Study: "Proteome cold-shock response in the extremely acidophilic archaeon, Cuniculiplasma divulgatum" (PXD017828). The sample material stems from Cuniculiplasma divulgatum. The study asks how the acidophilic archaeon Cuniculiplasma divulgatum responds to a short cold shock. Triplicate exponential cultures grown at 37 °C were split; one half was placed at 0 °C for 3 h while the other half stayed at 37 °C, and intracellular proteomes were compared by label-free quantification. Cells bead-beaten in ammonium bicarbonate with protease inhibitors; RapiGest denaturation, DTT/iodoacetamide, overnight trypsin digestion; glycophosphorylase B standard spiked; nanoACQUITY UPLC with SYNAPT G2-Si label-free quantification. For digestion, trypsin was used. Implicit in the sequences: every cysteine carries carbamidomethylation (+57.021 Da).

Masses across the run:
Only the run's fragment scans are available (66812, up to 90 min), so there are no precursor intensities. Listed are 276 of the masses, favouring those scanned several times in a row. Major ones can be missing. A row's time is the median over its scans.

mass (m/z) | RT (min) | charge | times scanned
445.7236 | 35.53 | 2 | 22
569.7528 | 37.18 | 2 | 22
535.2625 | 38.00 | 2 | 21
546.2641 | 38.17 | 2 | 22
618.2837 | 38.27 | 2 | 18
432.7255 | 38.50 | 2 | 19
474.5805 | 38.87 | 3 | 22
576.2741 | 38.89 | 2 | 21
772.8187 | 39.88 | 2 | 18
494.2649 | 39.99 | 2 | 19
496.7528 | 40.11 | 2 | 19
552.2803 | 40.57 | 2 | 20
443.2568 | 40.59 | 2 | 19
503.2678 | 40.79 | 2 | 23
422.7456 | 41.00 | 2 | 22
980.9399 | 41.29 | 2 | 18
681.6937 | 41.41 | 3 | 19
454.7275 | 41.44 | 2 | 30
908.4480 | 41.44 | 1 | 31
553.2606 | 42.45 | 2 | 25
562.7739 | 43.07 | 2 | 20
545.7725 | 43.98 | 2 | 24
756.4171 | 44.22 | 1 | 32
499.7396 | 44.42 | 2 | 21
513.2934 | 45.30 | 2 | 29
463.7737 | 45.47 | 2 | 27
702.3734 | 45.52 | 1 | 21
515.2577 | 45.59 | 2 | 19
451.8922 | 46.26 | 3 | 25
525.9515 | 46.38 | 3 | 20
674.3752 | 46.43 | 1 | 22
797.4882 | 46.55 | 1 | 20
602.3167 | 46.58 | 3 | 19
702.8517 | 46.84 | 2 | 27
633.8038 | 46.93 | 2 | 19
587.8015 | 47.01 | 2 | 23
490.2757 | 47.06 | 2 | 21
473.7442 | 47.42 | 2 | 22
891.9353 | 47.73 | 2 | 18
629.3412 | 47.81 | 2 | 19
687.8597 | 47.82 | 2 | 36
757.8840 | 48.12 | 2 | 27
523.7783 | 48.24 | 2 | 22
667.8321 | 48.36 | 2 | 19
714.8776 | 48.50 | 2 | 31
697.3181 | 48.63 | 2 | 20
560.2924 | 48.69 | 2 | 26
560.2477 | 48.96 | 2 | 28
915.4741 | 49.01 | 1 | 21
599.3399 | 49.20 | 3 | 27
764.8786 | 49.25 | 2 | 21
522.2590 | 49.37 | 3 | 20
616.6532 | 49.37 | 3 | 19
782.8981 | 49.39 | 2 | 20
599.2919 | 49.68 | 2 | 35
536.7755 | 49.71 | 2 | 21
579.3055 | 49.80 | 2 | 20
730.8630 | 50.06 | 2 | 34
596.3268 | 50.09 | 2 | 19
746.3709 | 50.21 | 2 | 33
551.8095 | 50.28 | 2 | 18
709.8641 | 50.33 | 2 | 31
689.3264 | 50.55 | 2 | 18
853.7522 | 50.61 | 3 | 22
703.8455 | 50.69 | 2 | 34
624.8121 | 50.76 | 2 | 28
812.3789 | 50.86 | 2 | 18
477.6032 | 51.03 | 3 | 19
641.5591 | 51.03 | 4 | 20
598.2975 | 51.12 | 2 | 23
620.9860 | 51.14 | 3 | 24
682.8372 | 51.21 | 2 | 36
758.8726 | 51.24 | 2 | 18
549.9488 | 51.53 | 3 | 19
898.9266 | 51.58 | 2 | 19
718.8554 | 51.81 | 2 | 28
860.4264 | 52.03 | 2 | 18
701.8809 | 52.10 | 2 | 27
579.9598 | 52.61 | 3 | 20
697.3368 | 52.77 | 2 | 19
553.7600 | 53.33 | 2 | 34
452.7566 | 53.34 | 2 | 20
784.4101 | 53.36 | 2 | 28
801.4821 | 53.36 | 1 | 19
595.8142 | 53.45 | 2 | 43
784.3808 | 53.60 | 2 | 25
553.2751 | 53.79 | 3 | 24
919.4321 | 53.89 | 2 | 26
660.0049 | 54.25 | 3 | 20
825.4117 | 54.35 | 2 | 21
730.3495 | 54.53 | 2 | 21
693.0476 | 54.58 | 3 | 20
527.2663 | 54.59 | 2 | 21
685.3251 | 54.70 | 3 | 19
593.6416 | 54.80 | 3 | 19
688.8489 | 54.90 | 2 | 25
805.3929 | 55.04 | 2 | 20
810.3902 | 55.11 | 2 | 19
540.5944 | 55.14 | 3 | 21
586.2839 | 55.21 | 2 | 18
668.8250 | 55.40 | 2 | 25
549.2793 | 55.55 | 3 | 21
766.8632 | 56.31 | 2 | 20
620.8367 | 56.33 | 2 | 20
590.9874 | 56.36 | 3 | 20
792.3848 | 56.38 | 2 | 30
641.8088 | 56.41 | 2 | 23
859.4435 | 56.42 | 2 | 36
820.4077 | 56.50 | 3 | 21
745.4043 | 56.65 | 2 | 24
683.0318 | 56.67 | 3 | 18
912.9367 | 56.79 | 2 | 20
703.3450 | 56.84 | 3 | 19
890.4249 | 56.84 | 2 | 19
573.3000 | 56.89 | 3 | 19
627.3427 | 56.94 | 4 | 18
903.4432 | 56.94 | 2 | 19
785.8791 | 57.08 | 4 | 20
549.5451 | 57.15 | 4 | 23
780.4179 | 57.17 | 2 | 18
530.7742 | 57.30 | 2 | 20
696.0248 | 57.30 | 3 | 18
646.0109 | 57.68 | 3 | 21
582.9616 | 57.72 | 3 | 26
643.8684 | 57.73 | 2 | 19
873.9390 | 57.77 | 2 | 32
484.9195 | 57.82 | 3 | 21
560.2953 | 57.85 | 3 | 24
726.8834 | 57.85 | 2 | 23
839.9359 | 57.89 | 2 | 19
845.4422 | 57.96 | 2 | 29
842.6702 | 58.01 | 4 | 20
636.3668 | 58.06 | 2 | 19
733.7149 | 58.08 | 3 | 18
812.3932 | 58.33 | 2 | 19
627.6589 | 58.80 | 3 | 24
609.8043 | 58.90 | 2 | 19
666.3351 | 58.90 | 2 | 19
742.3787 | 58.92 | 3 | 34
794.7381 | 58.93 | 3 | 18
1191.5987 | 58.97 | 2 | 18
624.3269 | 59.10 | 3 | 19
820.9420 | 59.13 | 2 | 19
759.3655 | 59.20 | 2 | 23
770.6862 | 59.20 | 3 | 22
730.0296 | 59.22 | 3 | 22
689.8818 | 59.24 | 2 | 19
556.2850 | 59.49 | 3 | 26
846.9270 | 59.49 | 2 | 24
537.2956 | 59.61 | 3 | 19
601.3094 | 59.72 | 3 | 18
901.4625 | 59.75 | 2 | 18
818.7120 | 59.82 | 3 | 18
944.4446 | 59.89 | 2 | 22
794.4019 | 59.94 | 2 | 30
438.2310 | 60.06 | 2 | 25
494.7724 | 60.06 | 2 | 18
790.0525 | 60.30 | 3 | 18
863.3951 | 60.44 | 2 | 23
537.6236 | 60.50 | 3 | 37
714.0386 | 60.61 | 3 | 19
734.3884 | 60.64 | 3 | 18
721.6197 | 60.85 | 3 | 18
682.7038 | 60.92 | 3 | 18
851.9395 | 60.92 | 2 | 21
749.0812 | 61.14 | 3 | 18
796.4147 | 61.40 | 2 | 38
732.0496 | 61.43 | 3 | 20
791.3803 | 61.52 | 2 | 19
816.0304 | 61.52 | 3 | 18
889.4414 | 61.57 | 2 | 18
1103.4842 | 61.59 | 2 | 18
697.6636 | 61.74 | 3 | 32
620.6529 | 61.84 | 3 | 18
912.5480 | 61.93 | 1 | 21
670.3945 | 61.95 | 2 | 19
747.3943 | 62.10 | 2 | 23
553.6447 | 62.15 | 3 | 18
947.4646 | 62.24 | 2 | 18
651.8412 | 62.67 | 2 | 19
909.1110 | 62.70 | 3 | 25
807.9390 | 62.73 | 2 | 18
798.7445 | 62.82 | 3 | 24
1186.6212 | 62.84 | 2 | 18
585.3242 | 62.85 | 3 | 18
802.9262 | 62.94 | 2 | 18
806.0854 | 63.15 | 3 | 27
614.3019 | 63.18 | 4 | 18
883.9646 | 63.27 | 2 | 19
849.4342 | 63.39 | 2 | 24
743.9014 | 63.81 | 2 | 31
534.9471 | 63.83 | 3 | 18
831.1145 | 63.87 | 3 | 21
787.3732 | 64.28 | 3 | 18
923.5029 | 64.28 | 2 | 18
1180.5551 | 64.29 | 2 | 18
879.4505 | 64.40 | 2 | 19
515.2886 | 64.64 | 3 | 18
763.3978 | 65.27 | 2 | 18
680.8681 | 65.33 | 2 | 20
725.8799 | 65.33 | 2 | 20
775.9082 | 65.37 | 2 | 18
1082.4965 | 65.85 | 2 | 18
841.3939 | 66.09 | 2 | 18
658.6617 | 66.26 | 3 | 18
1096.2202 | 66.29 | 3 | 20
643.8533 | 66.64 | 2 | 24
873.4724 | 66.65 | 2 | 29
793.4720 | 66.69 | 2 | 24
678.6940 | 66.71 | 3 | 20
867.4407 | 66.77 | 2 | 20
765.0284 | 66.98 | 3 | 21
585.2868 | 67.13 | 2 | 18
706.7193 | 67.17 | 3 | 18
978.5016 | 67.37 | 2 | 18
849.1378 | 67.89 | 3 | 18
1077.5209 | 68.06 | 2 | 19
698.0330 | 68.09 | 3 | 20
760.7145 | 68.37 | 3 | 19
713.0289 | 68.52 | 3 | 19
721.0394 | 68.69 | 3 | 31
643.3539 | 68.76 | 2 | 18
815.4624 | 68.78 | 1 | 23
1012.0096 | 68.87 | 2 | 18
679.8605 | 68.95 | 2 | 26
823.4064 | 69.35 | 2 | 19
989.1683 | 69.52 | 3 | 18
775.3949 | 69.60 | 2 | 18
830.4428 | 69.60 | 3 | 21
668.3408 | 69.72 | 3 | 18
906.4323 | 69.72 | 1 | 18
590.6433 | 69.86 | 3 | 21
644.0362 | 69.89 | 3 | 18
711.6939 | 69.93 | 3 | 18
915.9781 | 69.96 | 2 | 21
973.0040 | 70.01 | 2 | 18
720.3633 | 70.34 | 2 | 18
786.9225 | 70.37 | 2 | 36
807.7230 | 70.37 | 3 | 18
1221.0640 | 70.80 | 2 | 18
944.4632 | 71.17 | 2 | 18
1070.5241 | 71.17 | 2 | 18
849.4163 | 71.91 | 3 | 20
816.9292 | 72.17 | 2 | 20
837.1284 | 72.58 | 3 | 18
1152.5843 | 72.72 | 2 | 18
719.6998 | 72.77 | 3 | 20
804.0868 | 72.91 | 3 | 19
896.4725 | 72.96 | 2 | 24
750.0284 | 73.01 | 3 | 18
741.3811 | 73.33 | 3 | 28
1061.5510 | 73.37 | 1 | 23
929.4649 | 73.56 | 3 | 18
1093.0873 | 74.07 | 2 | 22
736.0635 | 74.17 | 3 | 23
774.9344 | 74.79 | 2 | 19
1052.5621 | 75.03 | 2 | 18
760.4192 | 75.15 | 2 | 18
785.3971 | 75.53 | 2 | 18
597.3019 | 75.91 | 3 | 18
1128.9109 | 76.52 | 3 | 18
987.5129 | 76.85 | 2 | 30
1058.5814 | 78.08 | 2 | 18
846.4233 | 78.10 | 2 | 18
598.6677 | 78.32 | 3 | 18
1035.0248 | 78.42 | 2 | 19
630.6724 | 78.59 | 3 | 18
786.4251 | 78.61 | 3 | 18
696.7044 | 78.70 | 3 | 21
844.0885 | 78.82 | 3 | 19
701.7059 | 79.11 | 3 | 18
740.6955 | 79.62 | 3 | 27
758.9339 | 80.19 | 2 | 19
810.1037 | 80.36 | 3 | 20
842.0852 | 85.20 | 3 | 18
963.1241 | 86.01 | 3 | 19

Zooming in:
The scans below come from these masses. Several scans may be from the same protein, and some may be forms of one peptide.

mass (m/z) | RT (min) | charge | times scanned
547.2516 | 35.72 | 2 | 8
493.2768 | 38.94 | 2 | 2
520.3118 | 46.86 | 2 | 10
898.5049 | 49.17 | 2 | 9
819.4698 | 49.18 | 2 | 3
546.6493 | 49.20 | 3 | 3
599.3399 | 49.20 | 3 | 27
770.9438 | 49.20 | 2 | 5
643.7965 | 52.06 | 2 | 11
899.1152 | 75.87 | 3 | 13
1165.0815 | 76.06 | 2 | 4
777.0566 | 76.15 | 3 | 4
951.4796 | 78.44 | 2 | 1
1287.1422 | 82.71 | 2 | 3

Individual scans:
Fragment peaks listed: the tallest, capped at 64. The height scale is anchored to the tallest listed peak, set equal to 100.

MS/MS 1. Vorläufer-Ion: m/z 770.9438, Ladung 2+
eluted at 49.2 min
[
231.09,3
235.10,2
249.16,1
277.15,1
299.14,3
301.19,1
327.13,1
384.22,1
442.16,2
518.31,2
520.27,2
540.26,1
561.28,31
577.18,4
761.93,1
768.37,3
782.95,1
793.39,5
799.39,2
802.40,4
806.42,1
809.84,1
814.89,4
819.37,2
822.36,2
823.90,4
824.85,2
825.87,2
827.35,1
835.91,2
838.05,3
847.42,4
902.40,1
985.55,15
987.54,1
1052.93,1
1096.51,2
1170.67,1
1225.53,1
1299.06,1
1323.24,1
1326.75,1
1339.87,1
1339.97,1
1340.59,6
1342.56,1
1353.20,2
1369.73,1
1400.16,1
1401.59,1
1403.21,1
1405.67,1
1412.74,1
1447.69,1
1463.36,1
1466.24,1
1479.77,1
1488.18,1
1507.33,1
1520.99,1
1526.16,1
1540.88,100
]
Ion assignments: 561.28 y6, 761.93 p-H2O++, 985.55 y10, 1170.67 y12, 1540.88 p
Suggested sequence: GVITGKPLTLGGSQGR
Estimated confidence: tentative
Alternatives: none

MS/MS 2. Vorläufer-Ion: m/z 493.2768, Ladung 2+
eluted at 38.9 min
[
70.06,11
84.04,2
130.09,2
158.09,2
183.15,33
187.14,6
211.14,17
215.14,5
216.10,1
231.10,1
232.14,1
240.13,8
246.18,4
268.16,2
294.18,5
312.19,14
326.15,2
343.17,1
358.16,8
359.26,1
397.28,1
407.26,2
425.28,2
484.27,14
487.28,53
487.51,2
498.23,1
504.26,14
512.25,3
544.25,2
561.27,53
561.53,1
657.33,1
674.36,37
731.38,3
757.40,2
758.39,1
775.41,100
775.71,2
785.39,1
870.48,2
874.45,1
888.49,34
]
Ion assignments: 158.09 y1-NH3, 183.15 a2, 211.14 b2, 216.10 int SQ, 232.14 y2, 294.18 b3-H2O, 312.19 b3, 343.17 y3-NH3, 397.28 a4, 407.26 b4-H2O, 425.28 b4, 484.27 p-H2O++, 504.26 y5, 544.25 y6-NH3, 561.27 y6, 657.33 y7-NH3, 674.36 y7, 757.40 y8-H2O, 758.39 y8-NH3, 775.41 y8, 870.48 y9-H2O, 888.49 y9
Suggested sequence: PLTLGGSQGR
Estimated confidence: confident
Alternatives: none

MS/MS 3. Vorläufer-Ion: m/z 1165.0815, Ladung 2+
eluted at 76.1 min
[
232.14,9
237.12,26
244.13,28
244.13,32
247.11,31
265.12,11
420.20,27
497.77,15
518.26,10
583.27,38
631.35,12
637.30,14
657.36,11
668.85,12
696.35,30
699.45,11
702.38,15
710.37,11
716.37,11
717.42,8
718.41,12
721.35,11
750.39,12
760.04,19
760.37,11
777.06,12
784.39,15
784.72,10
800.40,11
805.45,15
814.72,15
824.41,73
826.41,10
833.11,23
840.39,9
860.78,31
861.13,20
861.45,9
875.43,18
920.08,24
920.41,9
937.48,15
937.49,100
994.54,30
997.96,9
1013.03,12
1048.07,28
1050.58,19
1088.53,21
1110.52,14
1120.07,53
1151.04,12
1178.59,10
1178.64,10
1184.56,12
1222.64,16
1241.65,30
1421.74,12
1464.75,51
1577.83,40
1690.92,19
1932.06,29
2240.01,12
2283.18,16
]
Ion assignments: 244.13 y2, 518.26 b5, 631.35 b6, 1088.53 y10, 1241.65 b12
Suggested sequence: AIADFIGPEIDVPAPDVYTTPQ
Estimated confidence: tentative
Alternatives: none

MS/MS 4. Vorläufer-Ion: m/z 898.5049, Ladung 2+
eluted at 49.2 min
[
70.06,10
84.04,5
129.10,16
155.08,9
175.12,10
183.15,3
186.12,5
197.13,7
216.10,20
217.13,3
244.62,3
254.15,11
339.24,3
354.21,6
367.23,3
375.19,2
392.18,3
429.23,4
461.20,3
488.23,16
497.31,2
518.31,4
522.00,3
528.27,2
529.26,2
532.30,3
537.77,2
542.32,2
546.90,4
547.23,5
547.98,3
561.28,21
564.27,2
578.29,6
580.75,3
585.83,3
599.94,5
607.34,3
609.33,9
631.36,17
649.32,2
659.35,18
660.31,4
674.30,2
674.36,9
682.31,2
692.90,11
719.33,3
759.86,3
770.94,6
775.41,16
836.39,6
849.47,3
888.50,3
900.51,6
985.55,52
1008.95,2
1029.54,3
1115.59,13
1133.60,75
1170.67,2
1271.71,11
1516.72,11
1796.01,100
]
Relative to scan 2, this peptide measures about 810.46 Da heavier. Shared peaks include that scan's y6, y7, y8 and y9.
Ion assignments: 175.12 y1, 254.15 int PGV, 367.23 int PGVI, 561.28 y6, 585.83 y12++, 674.36 y7, 692.90 y14++, 770.94 y16++, 775.41 y8, 888.50 y9, 985.55 y10, 1170.67 y12, 1271.71 y13, 1796.01 p
Suggested sequence: SAPGVITGKPLTLGGSQGR
Estimated confidence: confident
Alternatives: none

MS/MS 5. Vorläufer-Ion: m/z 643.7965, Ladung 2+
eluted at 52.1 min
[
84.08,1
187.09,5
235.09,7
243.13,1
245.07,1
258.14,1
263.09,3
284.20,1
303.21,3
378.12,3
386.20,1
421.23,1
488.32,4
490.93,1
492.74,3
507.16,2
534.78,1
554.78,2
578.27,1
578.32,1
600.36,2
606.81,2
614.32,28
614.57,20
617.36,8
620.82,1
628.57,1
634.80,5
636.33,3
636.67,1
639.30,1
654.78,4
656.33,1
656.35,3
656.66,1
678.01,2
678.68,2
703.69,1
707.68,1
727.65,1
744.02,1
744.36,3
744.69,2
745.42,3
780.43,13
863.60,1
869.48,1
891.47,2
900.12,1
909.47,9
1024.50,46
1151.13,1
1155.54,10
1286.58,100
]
Ion assignments: 235.09 a2, 245.07 b2-H2O, 263.09 b2, 378.12 b3, 488.32 y4, 507.16 b4, 578.27 y9++, 617.36 y5, 634.80 p-H2O++, 780.43 y6, 891.47 y7-H2O, 909.47 y7, 1024.50 y8, 1155.54 y9, 1286.58 p
Suggested sequence: MMDEYETIVR
Estimated confidence: fairly confident
Alternatives: none

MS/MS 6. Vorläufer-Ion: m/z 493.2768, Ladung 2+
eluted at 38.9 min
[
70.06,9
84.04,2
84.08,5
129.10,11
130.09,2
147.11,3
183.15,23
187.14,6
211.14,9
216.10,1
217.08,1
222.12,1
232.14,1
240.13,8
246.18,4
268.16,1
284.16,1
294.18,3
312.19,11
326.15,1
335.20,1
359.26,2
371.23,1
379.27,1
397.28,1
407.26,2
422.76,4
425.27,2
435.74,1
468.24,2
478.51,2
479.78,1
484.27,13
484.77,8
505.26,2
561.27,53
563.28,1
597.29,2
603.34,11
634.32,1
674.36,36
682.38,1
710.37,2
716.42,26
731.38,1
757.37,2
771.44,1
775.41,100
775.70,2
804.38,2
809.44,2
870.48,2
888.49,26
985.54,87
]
The same precursor as scan 2 and at about the same time. The peaks in common include that scan's b2, b3, b4, y2, y6, y7, y8 and y9.
Ion assignments: 183.15 a2, 211.14 b2, 216.10 int SQ, 232.14 y2, 294.18 b3-H2O, 312.19 b3, 397.28 a4, 407.26 b4-H2O, 425.27 b4, 435.74 y9-H2O++, 484.27 p-H2O++, 484.77 p-NH3++, 561.27 y6, 674.36 y7, 775.41 y8, 870.48 y9-H2O, 888.49 y9, 985.54 p
Suggested sequence: PLTLGGSQGR
Estimated confidence: confident
Alternatives: none

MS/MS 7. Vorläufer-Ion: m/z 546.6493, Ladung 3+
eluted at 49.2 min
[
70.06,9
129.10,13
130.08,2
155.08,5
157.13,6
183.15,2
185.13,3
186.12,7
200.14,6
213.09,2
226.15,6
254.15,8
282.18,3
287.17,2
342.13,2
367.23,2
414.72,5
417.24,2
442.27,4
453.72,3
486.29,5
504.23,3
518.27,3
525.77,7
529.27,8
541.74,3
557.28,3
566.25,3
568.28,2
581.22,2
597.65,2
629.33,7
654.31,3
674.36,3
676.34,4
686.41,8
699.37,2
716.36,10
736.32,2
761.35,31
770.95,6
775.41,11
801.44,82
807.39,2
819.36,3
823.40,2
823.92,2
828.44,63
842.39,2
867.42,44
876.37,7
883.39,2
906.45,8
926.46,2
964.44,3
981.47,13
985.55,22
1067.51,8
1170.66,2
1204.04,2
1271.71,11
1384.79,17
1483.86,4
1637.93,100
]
Compared with scan 4, this peptide measures about 158.07 Da lighter. Shared peaks include that scan's y7, y8, y10, y12, y13 and y16++.
Ion assignments: 226.15 a3, 254.15 b3, 367.23 b4, 674.36 y7, 770.95 y16++, 775.41 y8, 985.55 y10, 1170.66 y12, 1271.71 y13, 1384.79 y14, 1483.86 y15, 1637.93 p
Suggested sequence: PGVITGKPLTLGGSQGR
Estimated confidence: fairly confident
Alternatives: none

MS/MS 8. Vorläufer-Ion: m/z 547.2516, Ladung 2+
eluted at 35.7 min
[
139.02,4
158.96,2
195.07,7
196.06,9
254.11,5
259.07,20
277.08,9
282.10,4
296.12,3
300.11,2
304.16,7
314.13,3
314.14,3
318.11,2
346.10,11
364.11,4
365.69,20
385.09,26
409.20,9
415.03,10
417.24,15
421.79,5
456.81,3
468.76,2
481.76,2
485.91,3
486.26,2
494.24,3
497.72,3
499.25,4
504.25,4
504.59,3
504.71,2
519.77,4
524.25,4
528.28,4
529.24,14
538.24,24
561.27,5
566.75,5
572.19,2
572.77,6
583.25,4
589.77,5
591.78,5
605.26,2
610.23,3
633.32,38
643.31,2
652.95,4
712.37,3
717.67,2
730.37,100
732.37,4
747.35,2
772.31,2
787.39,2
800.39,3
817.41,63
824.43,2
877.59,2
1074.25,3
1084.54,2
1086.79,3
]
Ion assignments: 259.07 b2-H2O, 277.08 b2, 300.11 b3-CH4SO, 304.16 y2, 346.10 b3-H2O, 364.11 b3, 365.69 y6++, 409.20 y7++, 417.24 y3, 528.28 y4-H2O, 538.24 p-H2O++, 633.32 y5, 712.37 y6-H2O, 730.37 y6, 772.31 b7-H2O, 817.41 y7
Suggested sequence: EM(+15.99)SPSELER
Estimated confidence: leaning
Alternatives: none

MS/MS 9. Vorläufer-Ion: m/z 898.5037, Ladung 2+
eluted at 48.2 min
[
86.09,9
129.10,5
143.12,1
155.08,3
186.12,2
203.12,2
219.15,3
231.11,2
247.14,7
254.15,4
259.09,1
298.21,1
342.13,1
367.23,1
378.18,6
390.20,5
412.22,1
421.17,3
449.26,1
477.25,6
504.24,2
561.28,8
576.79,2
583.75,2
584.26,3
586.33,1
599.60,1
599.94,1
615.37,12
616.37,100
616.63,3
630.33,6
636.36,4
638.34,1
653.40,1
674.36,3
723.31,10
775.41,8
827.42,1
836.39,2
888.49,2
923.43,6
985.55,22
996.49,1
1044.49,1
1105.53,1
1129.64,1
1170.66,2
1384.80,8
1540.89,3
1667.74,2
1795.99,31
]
The same precursor as scan 4. Shared peaks include that scan's y6, y7, y8, y9, y10 and y12.
Ion assignments: 412.22 b5, 561.28 y6, 636.36 y13++, 674.36 y7, 775.41 y8, 888.49 y9, 985.55 y10, 1170.66 y12, 1384.80 y14, 1540.89 y16
Suggested sequence: SAPGVITGKPLTLGGSQGR
Estimated confidence: confident
Alternatives: none

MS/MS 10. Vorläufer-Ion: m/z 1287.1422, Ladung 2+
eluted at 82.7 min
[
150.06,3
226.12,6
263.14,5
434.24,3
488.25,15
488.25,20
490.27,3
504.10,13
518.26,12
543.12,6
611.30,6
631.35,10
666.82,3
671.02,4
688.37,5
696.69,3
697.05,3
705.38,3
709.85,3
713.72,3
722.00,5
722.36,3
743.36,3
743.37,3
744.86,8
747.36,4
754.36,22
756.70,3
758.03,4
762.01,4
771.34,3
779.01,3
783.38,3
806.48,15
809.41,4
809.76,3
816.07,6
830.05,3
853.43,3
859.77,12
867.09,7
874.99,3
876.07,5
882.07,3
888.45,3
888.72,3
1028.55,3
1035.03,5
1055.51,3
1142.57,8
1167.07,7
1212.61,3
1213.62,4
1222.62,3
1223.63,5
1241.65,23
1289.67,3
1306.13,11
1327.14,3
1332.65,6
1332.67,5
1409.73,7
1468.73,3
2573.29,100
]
Ion assignments: 263.14 y2, 488.25 y4, 490.27 a5, 518.26 b5, 631.35 b6, 688.37 b7, 853.43 y7, 1142.57 b11, 1223.63 b12-H2O, 1241.65 b12, 1332.65 y12, 1409.73 b14, 2573.29 p
Suggested sequence: AIADFIGPEIDVPAPDVYTTPQIM
Estimated confidence: fairly confident
Alternatives: none

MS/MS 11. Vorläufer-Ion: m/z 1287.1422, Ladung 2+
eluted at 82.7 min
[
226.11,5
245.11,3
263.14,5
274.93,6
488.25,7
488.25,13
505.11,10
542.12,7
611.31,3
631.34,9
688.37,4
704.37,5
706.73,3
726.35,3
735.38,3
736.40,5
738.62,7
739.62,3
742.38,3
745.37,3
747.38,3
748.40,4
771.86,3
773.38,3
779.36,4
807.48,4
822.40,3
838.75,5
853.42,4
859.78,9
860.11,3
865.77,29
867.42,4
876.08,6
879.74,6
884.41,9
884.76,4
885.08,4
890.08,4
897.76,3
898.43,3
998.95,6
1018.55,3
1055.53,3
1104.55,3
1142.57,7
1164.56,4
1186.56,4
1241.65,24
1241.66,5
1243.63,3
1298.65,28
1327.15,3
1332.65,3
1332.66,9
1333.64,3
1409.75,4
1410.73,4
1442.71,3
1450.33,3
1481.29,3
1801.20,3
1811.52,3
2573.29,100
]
Same precursor as scan 10 and at about the same time. Recurring here: that scan's b7, b11, b12, b14, y2, y4, y7 and y12.
Ion assignments: 263.14 y2, 488.25 y4, 631.34 b6, 688.37 b7, 853.42 y7, 1142.57 b11, 1164.56 y10, 1241.65 b12, 1332.65 y12, 1409.75 b14, 2573.29 p
Suggested sequence: AIADFIGPEIDVPAPDVYTTPQIM
Estimated confidence: fairly confident
Alternatives: none

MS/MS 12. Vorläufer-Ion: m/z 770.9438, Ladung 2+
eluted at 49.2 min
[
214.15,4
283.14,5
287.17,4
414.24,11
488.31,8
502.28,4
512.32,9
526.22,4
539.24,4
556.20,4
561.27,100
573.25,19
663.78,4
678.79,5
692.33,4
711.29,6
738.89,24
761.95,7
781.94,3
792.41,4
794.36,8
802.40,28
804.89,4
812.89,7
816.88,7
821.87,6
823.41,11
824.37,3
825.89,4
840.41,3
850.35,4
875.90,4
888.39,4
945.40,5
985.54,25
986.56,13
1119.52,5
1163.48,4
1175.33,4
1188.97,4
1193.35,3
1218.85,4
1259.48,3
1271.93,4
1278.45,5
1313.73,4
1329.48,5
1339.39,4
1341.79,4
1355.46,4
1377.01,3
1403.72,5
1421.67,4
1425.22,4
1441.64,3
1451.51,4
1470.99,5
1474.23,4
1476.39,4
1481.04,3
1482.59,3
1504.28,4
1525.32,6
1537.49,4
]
Ion assignments: 287.17 int TGK, 561.27 y6, 761.95 p-H2O++, 985.54 y10
Suggested sequence: GVITGKPLTLGGSQGR
Estimated confidence: doubtful
Alternatives: none

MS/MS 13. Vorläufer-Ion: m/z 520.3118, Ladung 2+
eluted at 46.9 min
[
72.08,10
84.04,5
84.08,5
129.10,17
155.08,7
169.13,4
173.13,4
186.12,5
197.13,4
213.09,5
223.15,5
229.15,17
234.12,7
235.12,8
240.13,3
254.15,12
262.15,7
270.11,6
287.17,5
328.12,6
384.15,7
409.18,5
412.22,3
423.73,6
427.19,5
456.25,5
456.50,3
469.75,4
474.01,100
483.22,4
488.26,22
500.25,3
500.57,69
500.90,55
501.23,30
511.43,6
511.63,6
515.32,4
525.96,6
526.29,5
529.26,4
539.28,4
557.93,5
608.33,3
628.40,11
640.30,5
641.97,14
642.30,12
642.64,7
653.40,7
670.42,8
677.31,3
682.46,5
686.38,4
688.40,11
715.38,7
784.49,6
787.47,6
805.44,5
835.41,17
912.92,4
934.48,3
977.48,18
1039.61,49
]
Relative to scan 9, the neutral mass is about 756.38 Da lighter. Recurring here: scan 9's b5. Shifted by that mass: scan 9's y14 to 628.40 (y6 here), y16 to 784.49 (y8 here).
Ion assignments: 229.15 y2, 412.22 b5, 515.32 y5, 628.40 y6, 784.49 y8, 1039.61 p
Suggested sequence: SAPGVITGKPL
Estimated confidence: tentative
Alternatives: none

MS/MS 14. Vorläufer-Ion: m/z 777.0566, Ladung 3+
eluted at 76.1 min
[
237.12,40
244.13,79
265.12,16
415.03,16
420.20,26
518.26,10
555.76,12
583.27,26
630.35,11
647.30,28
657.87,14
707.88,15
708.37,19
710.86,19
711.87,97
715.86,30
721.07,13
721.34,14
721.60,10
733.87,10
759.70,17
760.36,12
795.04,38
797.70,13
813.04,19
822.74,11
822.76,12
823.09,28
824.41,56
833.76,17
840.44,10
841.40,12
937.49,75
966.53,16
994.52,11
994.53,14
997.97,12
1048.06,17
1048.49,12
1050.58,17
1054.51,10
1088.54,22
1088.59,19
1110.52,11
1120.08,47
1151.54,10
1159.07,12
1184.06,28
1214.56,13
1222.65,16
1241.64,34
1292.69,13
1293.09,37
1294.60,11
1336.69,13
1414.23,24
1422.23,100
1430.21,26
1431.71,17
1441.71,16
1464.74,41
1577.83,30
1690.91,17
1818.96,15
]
Against scan 10, this peptide measures about 244.12 Da lighter. Shared peaks include scan 10's b5 and b12. Moved by the same mass: scan 10's y4 to 244.13 (y2 here), y12 to 1088.54 (y10 here).
Ion assignments: 244.13 y2, 518.26 b5, 708.37 y6, 1088.54 y10, 1241.64 b12
Suggested sequence: AIADFIGPEIDVPAPDVYTTPQ
Estimated confidence: tentative
Alternatives: none

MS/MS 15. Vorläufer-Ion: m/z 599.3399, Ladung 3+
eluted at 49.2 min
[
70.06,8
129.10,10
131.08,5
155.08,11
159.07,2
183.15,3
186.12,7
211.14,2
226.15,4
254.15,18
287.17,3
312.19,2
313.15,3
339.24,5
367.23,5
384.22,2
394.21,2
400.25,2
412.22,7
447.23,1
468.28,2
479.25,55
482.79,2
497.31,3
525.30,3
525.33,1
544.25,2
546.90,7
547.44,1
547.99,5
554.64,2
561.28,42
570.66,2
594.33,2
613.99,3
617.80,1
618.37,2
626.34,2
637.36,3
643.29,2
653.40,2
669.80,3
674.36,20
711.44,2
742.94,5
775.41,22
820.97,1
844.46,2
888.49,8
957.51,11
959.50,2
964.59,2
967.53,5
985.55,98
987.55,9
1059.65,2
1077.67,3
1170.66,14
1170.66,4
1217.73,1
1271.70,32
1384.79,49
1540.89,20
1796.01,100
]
The same neutral mass as scan 4, in a different charge state and at about the same time. Recurring here: that scan's y6, y7, y8, y9, y10, y12 and y13.
Ion assignments: 159.07 b2, 226.15 int KP, 254.15 int PGV, 287.17 int TGK, 312.19 int PLT, 313.15 b4, 339.24 int KPL, 367.23 int PGVI, 384.22 a5, 394.21 b5-H2O, 400.25 int ITGK, 412.22 b5, 447.23 y4, 468.28 int PGVIT, 497.31 a6, 525.30 b6, 544.25 y6-NH3, 561.28 y6, 618.37 b13++, 626.34 b7, 674.36 y7, 775.41 y8, 888.49 y9, 967.53 y10-H2O, 985.55 y10, 1170.66 y12, 1217.73 b13-H2O, 1271.70 y13, 1384.79 y14, 1540.89 y16, 1796.01 p
Suggested sequence: SAPGVITGKPLTLGGSQGR
Estimated confidence: confident
Alternatives: none

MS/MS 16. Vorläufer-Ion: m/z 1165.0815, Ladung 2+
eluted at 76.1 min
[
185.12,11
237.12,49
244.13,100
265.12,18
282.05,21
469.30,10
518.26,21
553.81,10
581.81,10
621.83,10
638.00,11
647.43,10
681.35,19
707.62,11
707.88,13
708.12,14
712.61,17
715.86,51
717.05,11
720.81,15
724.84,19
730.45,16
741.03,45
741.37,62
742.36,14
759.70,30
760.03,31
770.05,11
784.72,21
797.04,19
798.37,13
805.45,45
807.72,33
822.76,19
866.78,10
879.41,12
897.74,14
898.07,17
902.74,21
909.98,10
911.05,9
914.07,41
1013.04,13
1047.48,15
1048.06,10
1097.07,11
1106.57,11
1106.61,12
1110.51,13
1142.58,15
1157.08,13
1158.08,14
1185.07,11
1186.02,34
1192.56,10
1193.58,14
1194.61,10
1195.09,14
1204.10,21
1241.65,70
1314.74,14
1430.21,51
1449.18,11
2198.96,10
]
Ion assignments: 244.13 y2, 518.26 b5, 1142.58 b11, 1241.65 b12
Suggested sequence: AIADFIGPEIDVPAPDVYTTPQ
Estimated confidence: tentative
Alternatives: none

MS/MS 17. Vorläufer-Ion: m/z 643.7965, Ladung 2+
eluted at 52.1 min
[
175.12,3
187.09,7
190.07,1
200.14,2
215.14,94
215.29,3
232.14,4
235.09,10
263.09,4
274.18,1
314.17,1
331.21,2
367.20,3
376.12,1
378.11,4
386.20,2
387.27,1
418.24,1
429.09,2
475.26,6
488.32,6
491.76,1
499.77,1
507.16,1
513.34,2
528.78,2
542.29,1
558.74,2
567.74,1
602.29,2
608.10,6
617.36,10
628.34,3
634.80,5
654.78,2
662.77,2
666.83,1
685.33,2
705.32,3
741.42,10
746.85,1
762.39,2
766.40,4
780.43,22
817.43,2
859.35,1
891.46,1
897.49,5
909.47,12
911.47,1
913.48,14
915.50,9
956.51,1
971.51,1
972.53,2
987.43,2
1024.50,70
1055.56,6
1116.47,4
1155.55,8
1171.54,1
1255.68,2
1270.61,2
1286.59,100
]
The same precursor as scan 5 and at about the same time. Shared peaks include scan 5's b3, b4, y4, y5, y6, y7, y8 and y9.
Ion assignments: 175.12 y1, 235.09 a2, 263.09 b2, 274.18 y2, 376.12 int MDE, 378.11 b3, 387.27 y3, 488.32 y4, 507.16 b4, 617.36 y5, 634.80 p-H2O++, 780.43 y6, 891.46 y7-H2O, 909.47 y7, 1024.50 y8, 1155.55 y9
Suggested sequence: MMDEYETIVR
Estimated confidence: fairly confident
Alternatives: none

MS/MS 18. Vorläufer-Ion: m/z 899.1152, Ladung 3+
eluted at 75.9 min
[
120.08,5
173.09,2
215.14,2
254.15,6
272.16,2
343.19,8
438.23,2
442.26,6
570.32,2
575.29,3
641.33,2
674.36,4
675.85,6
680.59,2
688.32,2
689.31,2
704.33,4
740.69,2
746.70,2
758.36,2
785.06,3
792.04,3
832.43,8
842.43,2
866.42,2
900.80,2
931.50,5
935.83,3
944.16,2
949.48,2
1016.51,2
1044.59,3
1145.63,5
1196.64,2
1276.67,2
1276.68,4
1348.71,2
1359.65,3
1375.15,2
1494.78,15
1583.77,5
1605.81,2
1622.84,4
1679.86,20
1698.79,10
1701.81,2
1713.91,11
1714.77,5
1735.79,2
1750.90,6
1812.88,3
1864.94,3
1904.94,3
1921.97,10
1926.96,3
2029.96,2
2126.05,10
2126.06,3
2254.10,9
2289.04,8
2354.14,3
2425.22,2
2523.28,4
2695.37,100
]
Ion assignments: 120.08 imm(F), 173.09 b2, 215.14 int TL, 254.15 b3-H2O, 272.16 b3, 343.19 b4, 438.23 y4, 442.26 b5, 570.32 b6, 575.29 y5, 674.36 y12++, 704.33 y6, 832.43 y7, 931.50 y8, 1016.51 b11, 1044.59 y9, 1145.63 y10, 1276.67 y11, 1494.78 y13, 1605.81 y14-NH3, 1622.84 y14, 1679.86 y15, 1750.90 y16, 1864.94 y17, 1904.94 y18-NH3, 1921.97 y18, 2126.05 y20, 2254.10 y21, 2523.28 y24, 2695.37 p
Suggested sequence: ATVAVQGFGNAGQFAMTLVKEHFGSK
Estimated confidence: fairly confident
Alternatives: none

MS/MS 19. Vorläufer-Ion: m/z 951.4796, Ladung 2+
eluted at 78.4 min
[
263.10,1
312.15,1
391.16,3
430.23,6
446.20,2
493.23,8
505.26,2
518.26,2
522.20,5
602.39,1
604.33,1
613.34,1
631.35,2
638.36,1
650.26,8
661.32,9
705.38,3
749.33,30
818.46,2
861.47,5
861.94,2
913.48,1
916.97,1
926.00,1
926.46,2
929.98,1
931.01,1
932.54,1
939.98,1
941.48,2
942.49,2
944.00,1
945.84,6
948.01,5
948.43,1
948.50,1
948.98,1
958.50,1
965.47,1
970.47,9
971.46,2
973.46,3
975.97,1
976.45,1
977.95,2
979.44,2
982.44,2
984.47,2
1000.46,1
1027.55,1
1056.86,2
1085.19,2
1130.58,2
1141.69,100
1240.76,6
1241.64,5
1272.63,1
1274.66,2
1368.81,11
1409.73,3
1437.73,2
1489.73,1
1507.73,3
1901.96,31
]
Compared with scan 10, this peptide measures about 671.33 Da lighter. Shared peaks include scan 10's b5, b6, b12 and b14. Moved by the same mass: that scan's y12 to 661.32 (y6 here).
Ion assignments: 493.23 y4, 518.26 b5, 631.35 b6, 661.32 y6, 1027.55 b10, 1241.64 b12, 1409.73 b14, 1901.96 p
Suggested sequence: AIADFIGPEIDVPAPDVY
Estimated confidence: fairly confident
Alternatives: none

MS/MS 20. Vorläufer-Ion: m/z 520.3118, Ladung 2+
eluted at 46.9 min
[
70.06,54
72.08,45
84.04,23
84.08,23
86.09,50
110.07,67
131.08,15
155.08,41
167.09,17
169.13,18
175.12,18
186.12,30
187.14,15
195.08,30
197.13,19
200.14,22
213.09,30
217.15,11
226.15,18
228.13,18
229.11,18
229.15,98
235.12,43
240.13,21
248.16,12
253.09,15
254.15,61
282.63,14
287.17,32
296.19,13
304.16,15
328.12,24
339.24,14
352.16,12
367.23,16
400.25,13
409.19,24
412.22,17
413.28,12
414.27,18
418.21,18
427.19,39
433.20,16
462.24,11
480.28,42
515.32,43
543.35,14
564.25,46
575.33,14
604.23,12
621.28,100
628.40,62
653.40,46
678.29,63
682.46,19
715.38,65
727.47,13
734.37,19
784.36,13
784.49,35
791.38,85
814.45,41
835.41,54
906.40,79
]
Relative to scan 9, the neutral mass is about 756.38 Da lighter. Recurring here: scan 9's b5. Moved by the same mass: scan 9's y12 to 414.27 (y4 here), y14 to 628.40 (y6 here), y16 to 784.49 (y8 here).
Ion assignments: 229.15 y2, 339.24 y3-H2O, 412.22 b5, 414.27 y4, 515.32 y5, 628.40 y6, 727.47 y7, 784.49 y8
Suggested sequence: SAPGVITGKPL
Estimated confidence: confident
Alternatives: none

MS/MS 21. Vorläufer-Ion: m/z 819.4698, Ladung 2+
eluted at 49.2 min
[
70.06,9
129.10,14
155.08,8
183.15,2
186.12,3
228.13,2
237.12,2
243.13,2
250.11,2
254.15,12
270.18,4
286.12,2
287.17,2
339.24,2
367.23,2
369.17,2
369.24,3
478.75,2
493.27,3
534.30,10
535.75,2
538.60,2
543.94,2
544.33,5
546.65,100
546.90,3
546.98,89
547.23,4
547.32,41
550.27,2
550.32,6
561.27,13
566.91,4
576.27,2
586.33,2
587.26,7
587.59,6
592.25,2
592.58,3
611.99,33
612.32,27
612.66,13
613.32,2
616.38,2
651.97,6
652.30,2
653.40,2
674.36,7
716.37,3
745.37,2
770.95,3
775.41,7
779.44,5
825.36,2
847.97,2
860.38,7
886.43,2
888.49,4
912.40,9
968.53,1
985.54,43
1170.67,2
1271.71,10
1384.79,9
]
The same neutral mass as scan 7, at another charge and at about the same time. Recurring here: that scan's b4, y7, y8, y10, y12, y13, y14 and y16++.
Ion assignments: 254.15 b3, 270.18 int GVI, 367.23 b4, 493.27 y10++, 561.27 y6, 653.40 b7, 674.36 y7, 770.95 y16++, 775.41 y8, 888.49 y9, 968.53 y10-NH3, 985.54 y10, 1170.67 y12, 1271.71 y13, 1384.79 y14
Suggested sequence: PGVITGKPLTLGGSQGR
Estimated confidence: confident
Alternatives: none

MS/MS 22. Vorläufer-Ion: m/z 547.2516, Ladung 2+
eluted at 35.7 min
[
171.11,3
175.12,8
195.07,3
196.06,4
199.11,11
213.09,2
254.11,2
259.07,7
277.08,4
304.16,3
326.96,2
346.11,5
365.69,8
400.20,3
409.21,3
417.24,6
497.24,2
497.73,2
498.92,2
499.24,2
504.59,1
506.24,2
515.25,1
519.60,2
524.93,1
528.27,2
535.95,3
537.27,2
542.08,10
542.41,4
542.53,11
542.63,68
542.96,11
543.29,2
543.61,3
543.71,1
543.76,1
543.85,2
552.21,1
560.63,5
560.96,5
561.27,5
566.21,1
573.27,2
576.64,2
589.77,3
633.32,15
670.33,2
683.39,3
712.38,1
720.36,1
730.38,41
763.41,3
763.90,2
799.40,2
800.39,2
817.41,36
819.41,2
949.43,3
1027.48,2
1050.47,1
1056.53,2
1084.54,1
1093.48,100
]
Ion assignments: 175.12 y1, 213.09 b2-CH4SO, 259.07 b2-H2O, 277.08 b2, 304.16 y2, 346.11 b3-H2O, 365.69 y6++, 400.20 y7-H2O++, 409.21 y7++, 417.24 y3, 528.27 y4-H2O, 633.32 y5, 712.38 y6-H2O, 730.38 y6, 799.40 y7-H2O, 800.39 y7-NH3, 817.41 y7, 1093.48 p
Suggested sequence: EM(+15.99)SPSELER
Estimated confidence: fairly confident
Alternatives: none

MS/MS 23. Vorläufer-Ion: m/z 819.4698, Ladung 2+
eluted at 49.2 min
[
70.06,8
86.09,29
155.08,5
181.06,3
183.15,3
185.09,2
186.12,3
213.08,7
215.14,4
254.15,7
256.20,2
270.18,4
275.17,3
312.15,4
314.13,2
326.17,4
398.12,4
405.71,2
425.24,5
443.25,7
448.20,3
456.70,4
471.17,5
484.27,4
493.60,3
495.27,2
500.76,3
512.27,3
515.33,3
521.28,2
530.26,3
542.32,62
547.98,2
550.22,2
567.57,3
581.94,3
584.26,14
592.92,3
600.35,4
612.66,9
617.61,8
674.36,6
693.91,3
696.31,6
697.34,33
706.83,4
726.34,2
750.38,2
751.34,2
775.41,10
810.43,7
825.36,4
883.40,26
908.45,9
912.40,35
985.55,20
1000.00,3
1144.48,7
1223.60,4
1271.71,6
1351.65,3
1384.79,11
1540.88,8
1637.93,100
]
The same precursor as scan 21 and at about the same time. Shared peaks include scan 21's b3, y7, y8, y10, y13 and y14.
Ion assignments: 254.15 b3, 484.27 y10-H2O++, 674.36 y7, 775.41 y8, 985.55 y10, 1271.71 y13, 1384.79 y14, 1540.88 y16, 1637.93 p
Suggested sequence: PGVITGKPLTLGGSQGR
Estimated confidence: leaning
Alternatives: none

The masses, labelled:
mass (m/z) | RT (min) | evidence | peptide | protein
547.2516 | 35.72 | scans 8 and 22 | EM(+15.99)SPSELER | Glutamate dehydrogenase (A0A1N5V2F4)
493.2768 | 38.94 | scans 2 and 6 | PLTLGGSQGR | Glutamate dehydrogenase (A0A1N5V2F4)
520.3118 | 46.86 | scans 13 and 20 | SAPGVITGKPL | Glutamate dehydrogenase (A0A1N5V2F4)
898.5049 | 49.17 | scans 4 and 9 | SAPGVITGKPLTLGGSQGR | Glutamate dehydrogenase (A0A1N5V2F4)
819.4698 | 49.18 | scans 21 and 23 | PGVITGKPLTLGGSQGR | Glutamate dehydrogenase (A0A1N5V2F4)
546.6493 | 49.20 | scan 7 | PGVITGKPLTLGGSQGR | Glutamate dehydrogenase (A0A1N5V2F4)
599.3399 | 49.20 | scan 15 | SAPGVITGKPLTLGGSQGR | Glutamate dehydrogenase (A0A1N5V2F4)
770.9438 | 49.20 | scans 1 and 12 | GVITGKPLTLGGSQGR (only a guess) | Glutamate dehydrogenase (A0A1N5V2F4), if the peptide is right
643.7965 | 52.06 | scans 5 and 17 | MMDEYETIVR | Glutamate dehydrogenase (A0A1N5V2F4)
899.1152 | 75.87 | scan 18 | ATVAVQGFGNAGQFAMTLVKEHFGSK | Glutamate dehydrogenase (A0A1N5V2F4)
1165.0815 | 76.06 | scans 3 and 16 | AIADFIGPEIDVPAPDVYTTPQ (only a guess) | Glutamate dehydrogenase (A0A1N5V2F4), if the peptide is right
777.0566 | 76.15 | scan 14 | AIADFIGPEIDVPAPDVYTTPQ (uncertain) | Glutamate dehydrogenase (A0A1N5V2F4), if the peptide is right
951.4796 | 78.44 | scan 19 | AIADFIGPEIDVPAPDVY | Glutamate dehydrogenase (A0A1N5V2F4)
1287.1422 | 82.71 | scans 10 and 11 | AIADFIGPEIDVPAPDVYTTPQIM | Glutamate dehydrogenase (A0A1N5V2F4)

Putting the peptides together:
- Scans 2, 4, 5, 6, 7, 9, 10, 11, 15, 17, 18, 19, 20, 21 and 22: 9 peptides of Glutamate dehydrogenase (CPM_1207, A0A1N5V2F4). These scans cover residues 115-123, 131-154, 157-166, 168-186 and 212-237 of its 416 residues. Scans 1, 3, 8, 12, 13, 14, 16 and 23 may belong here too.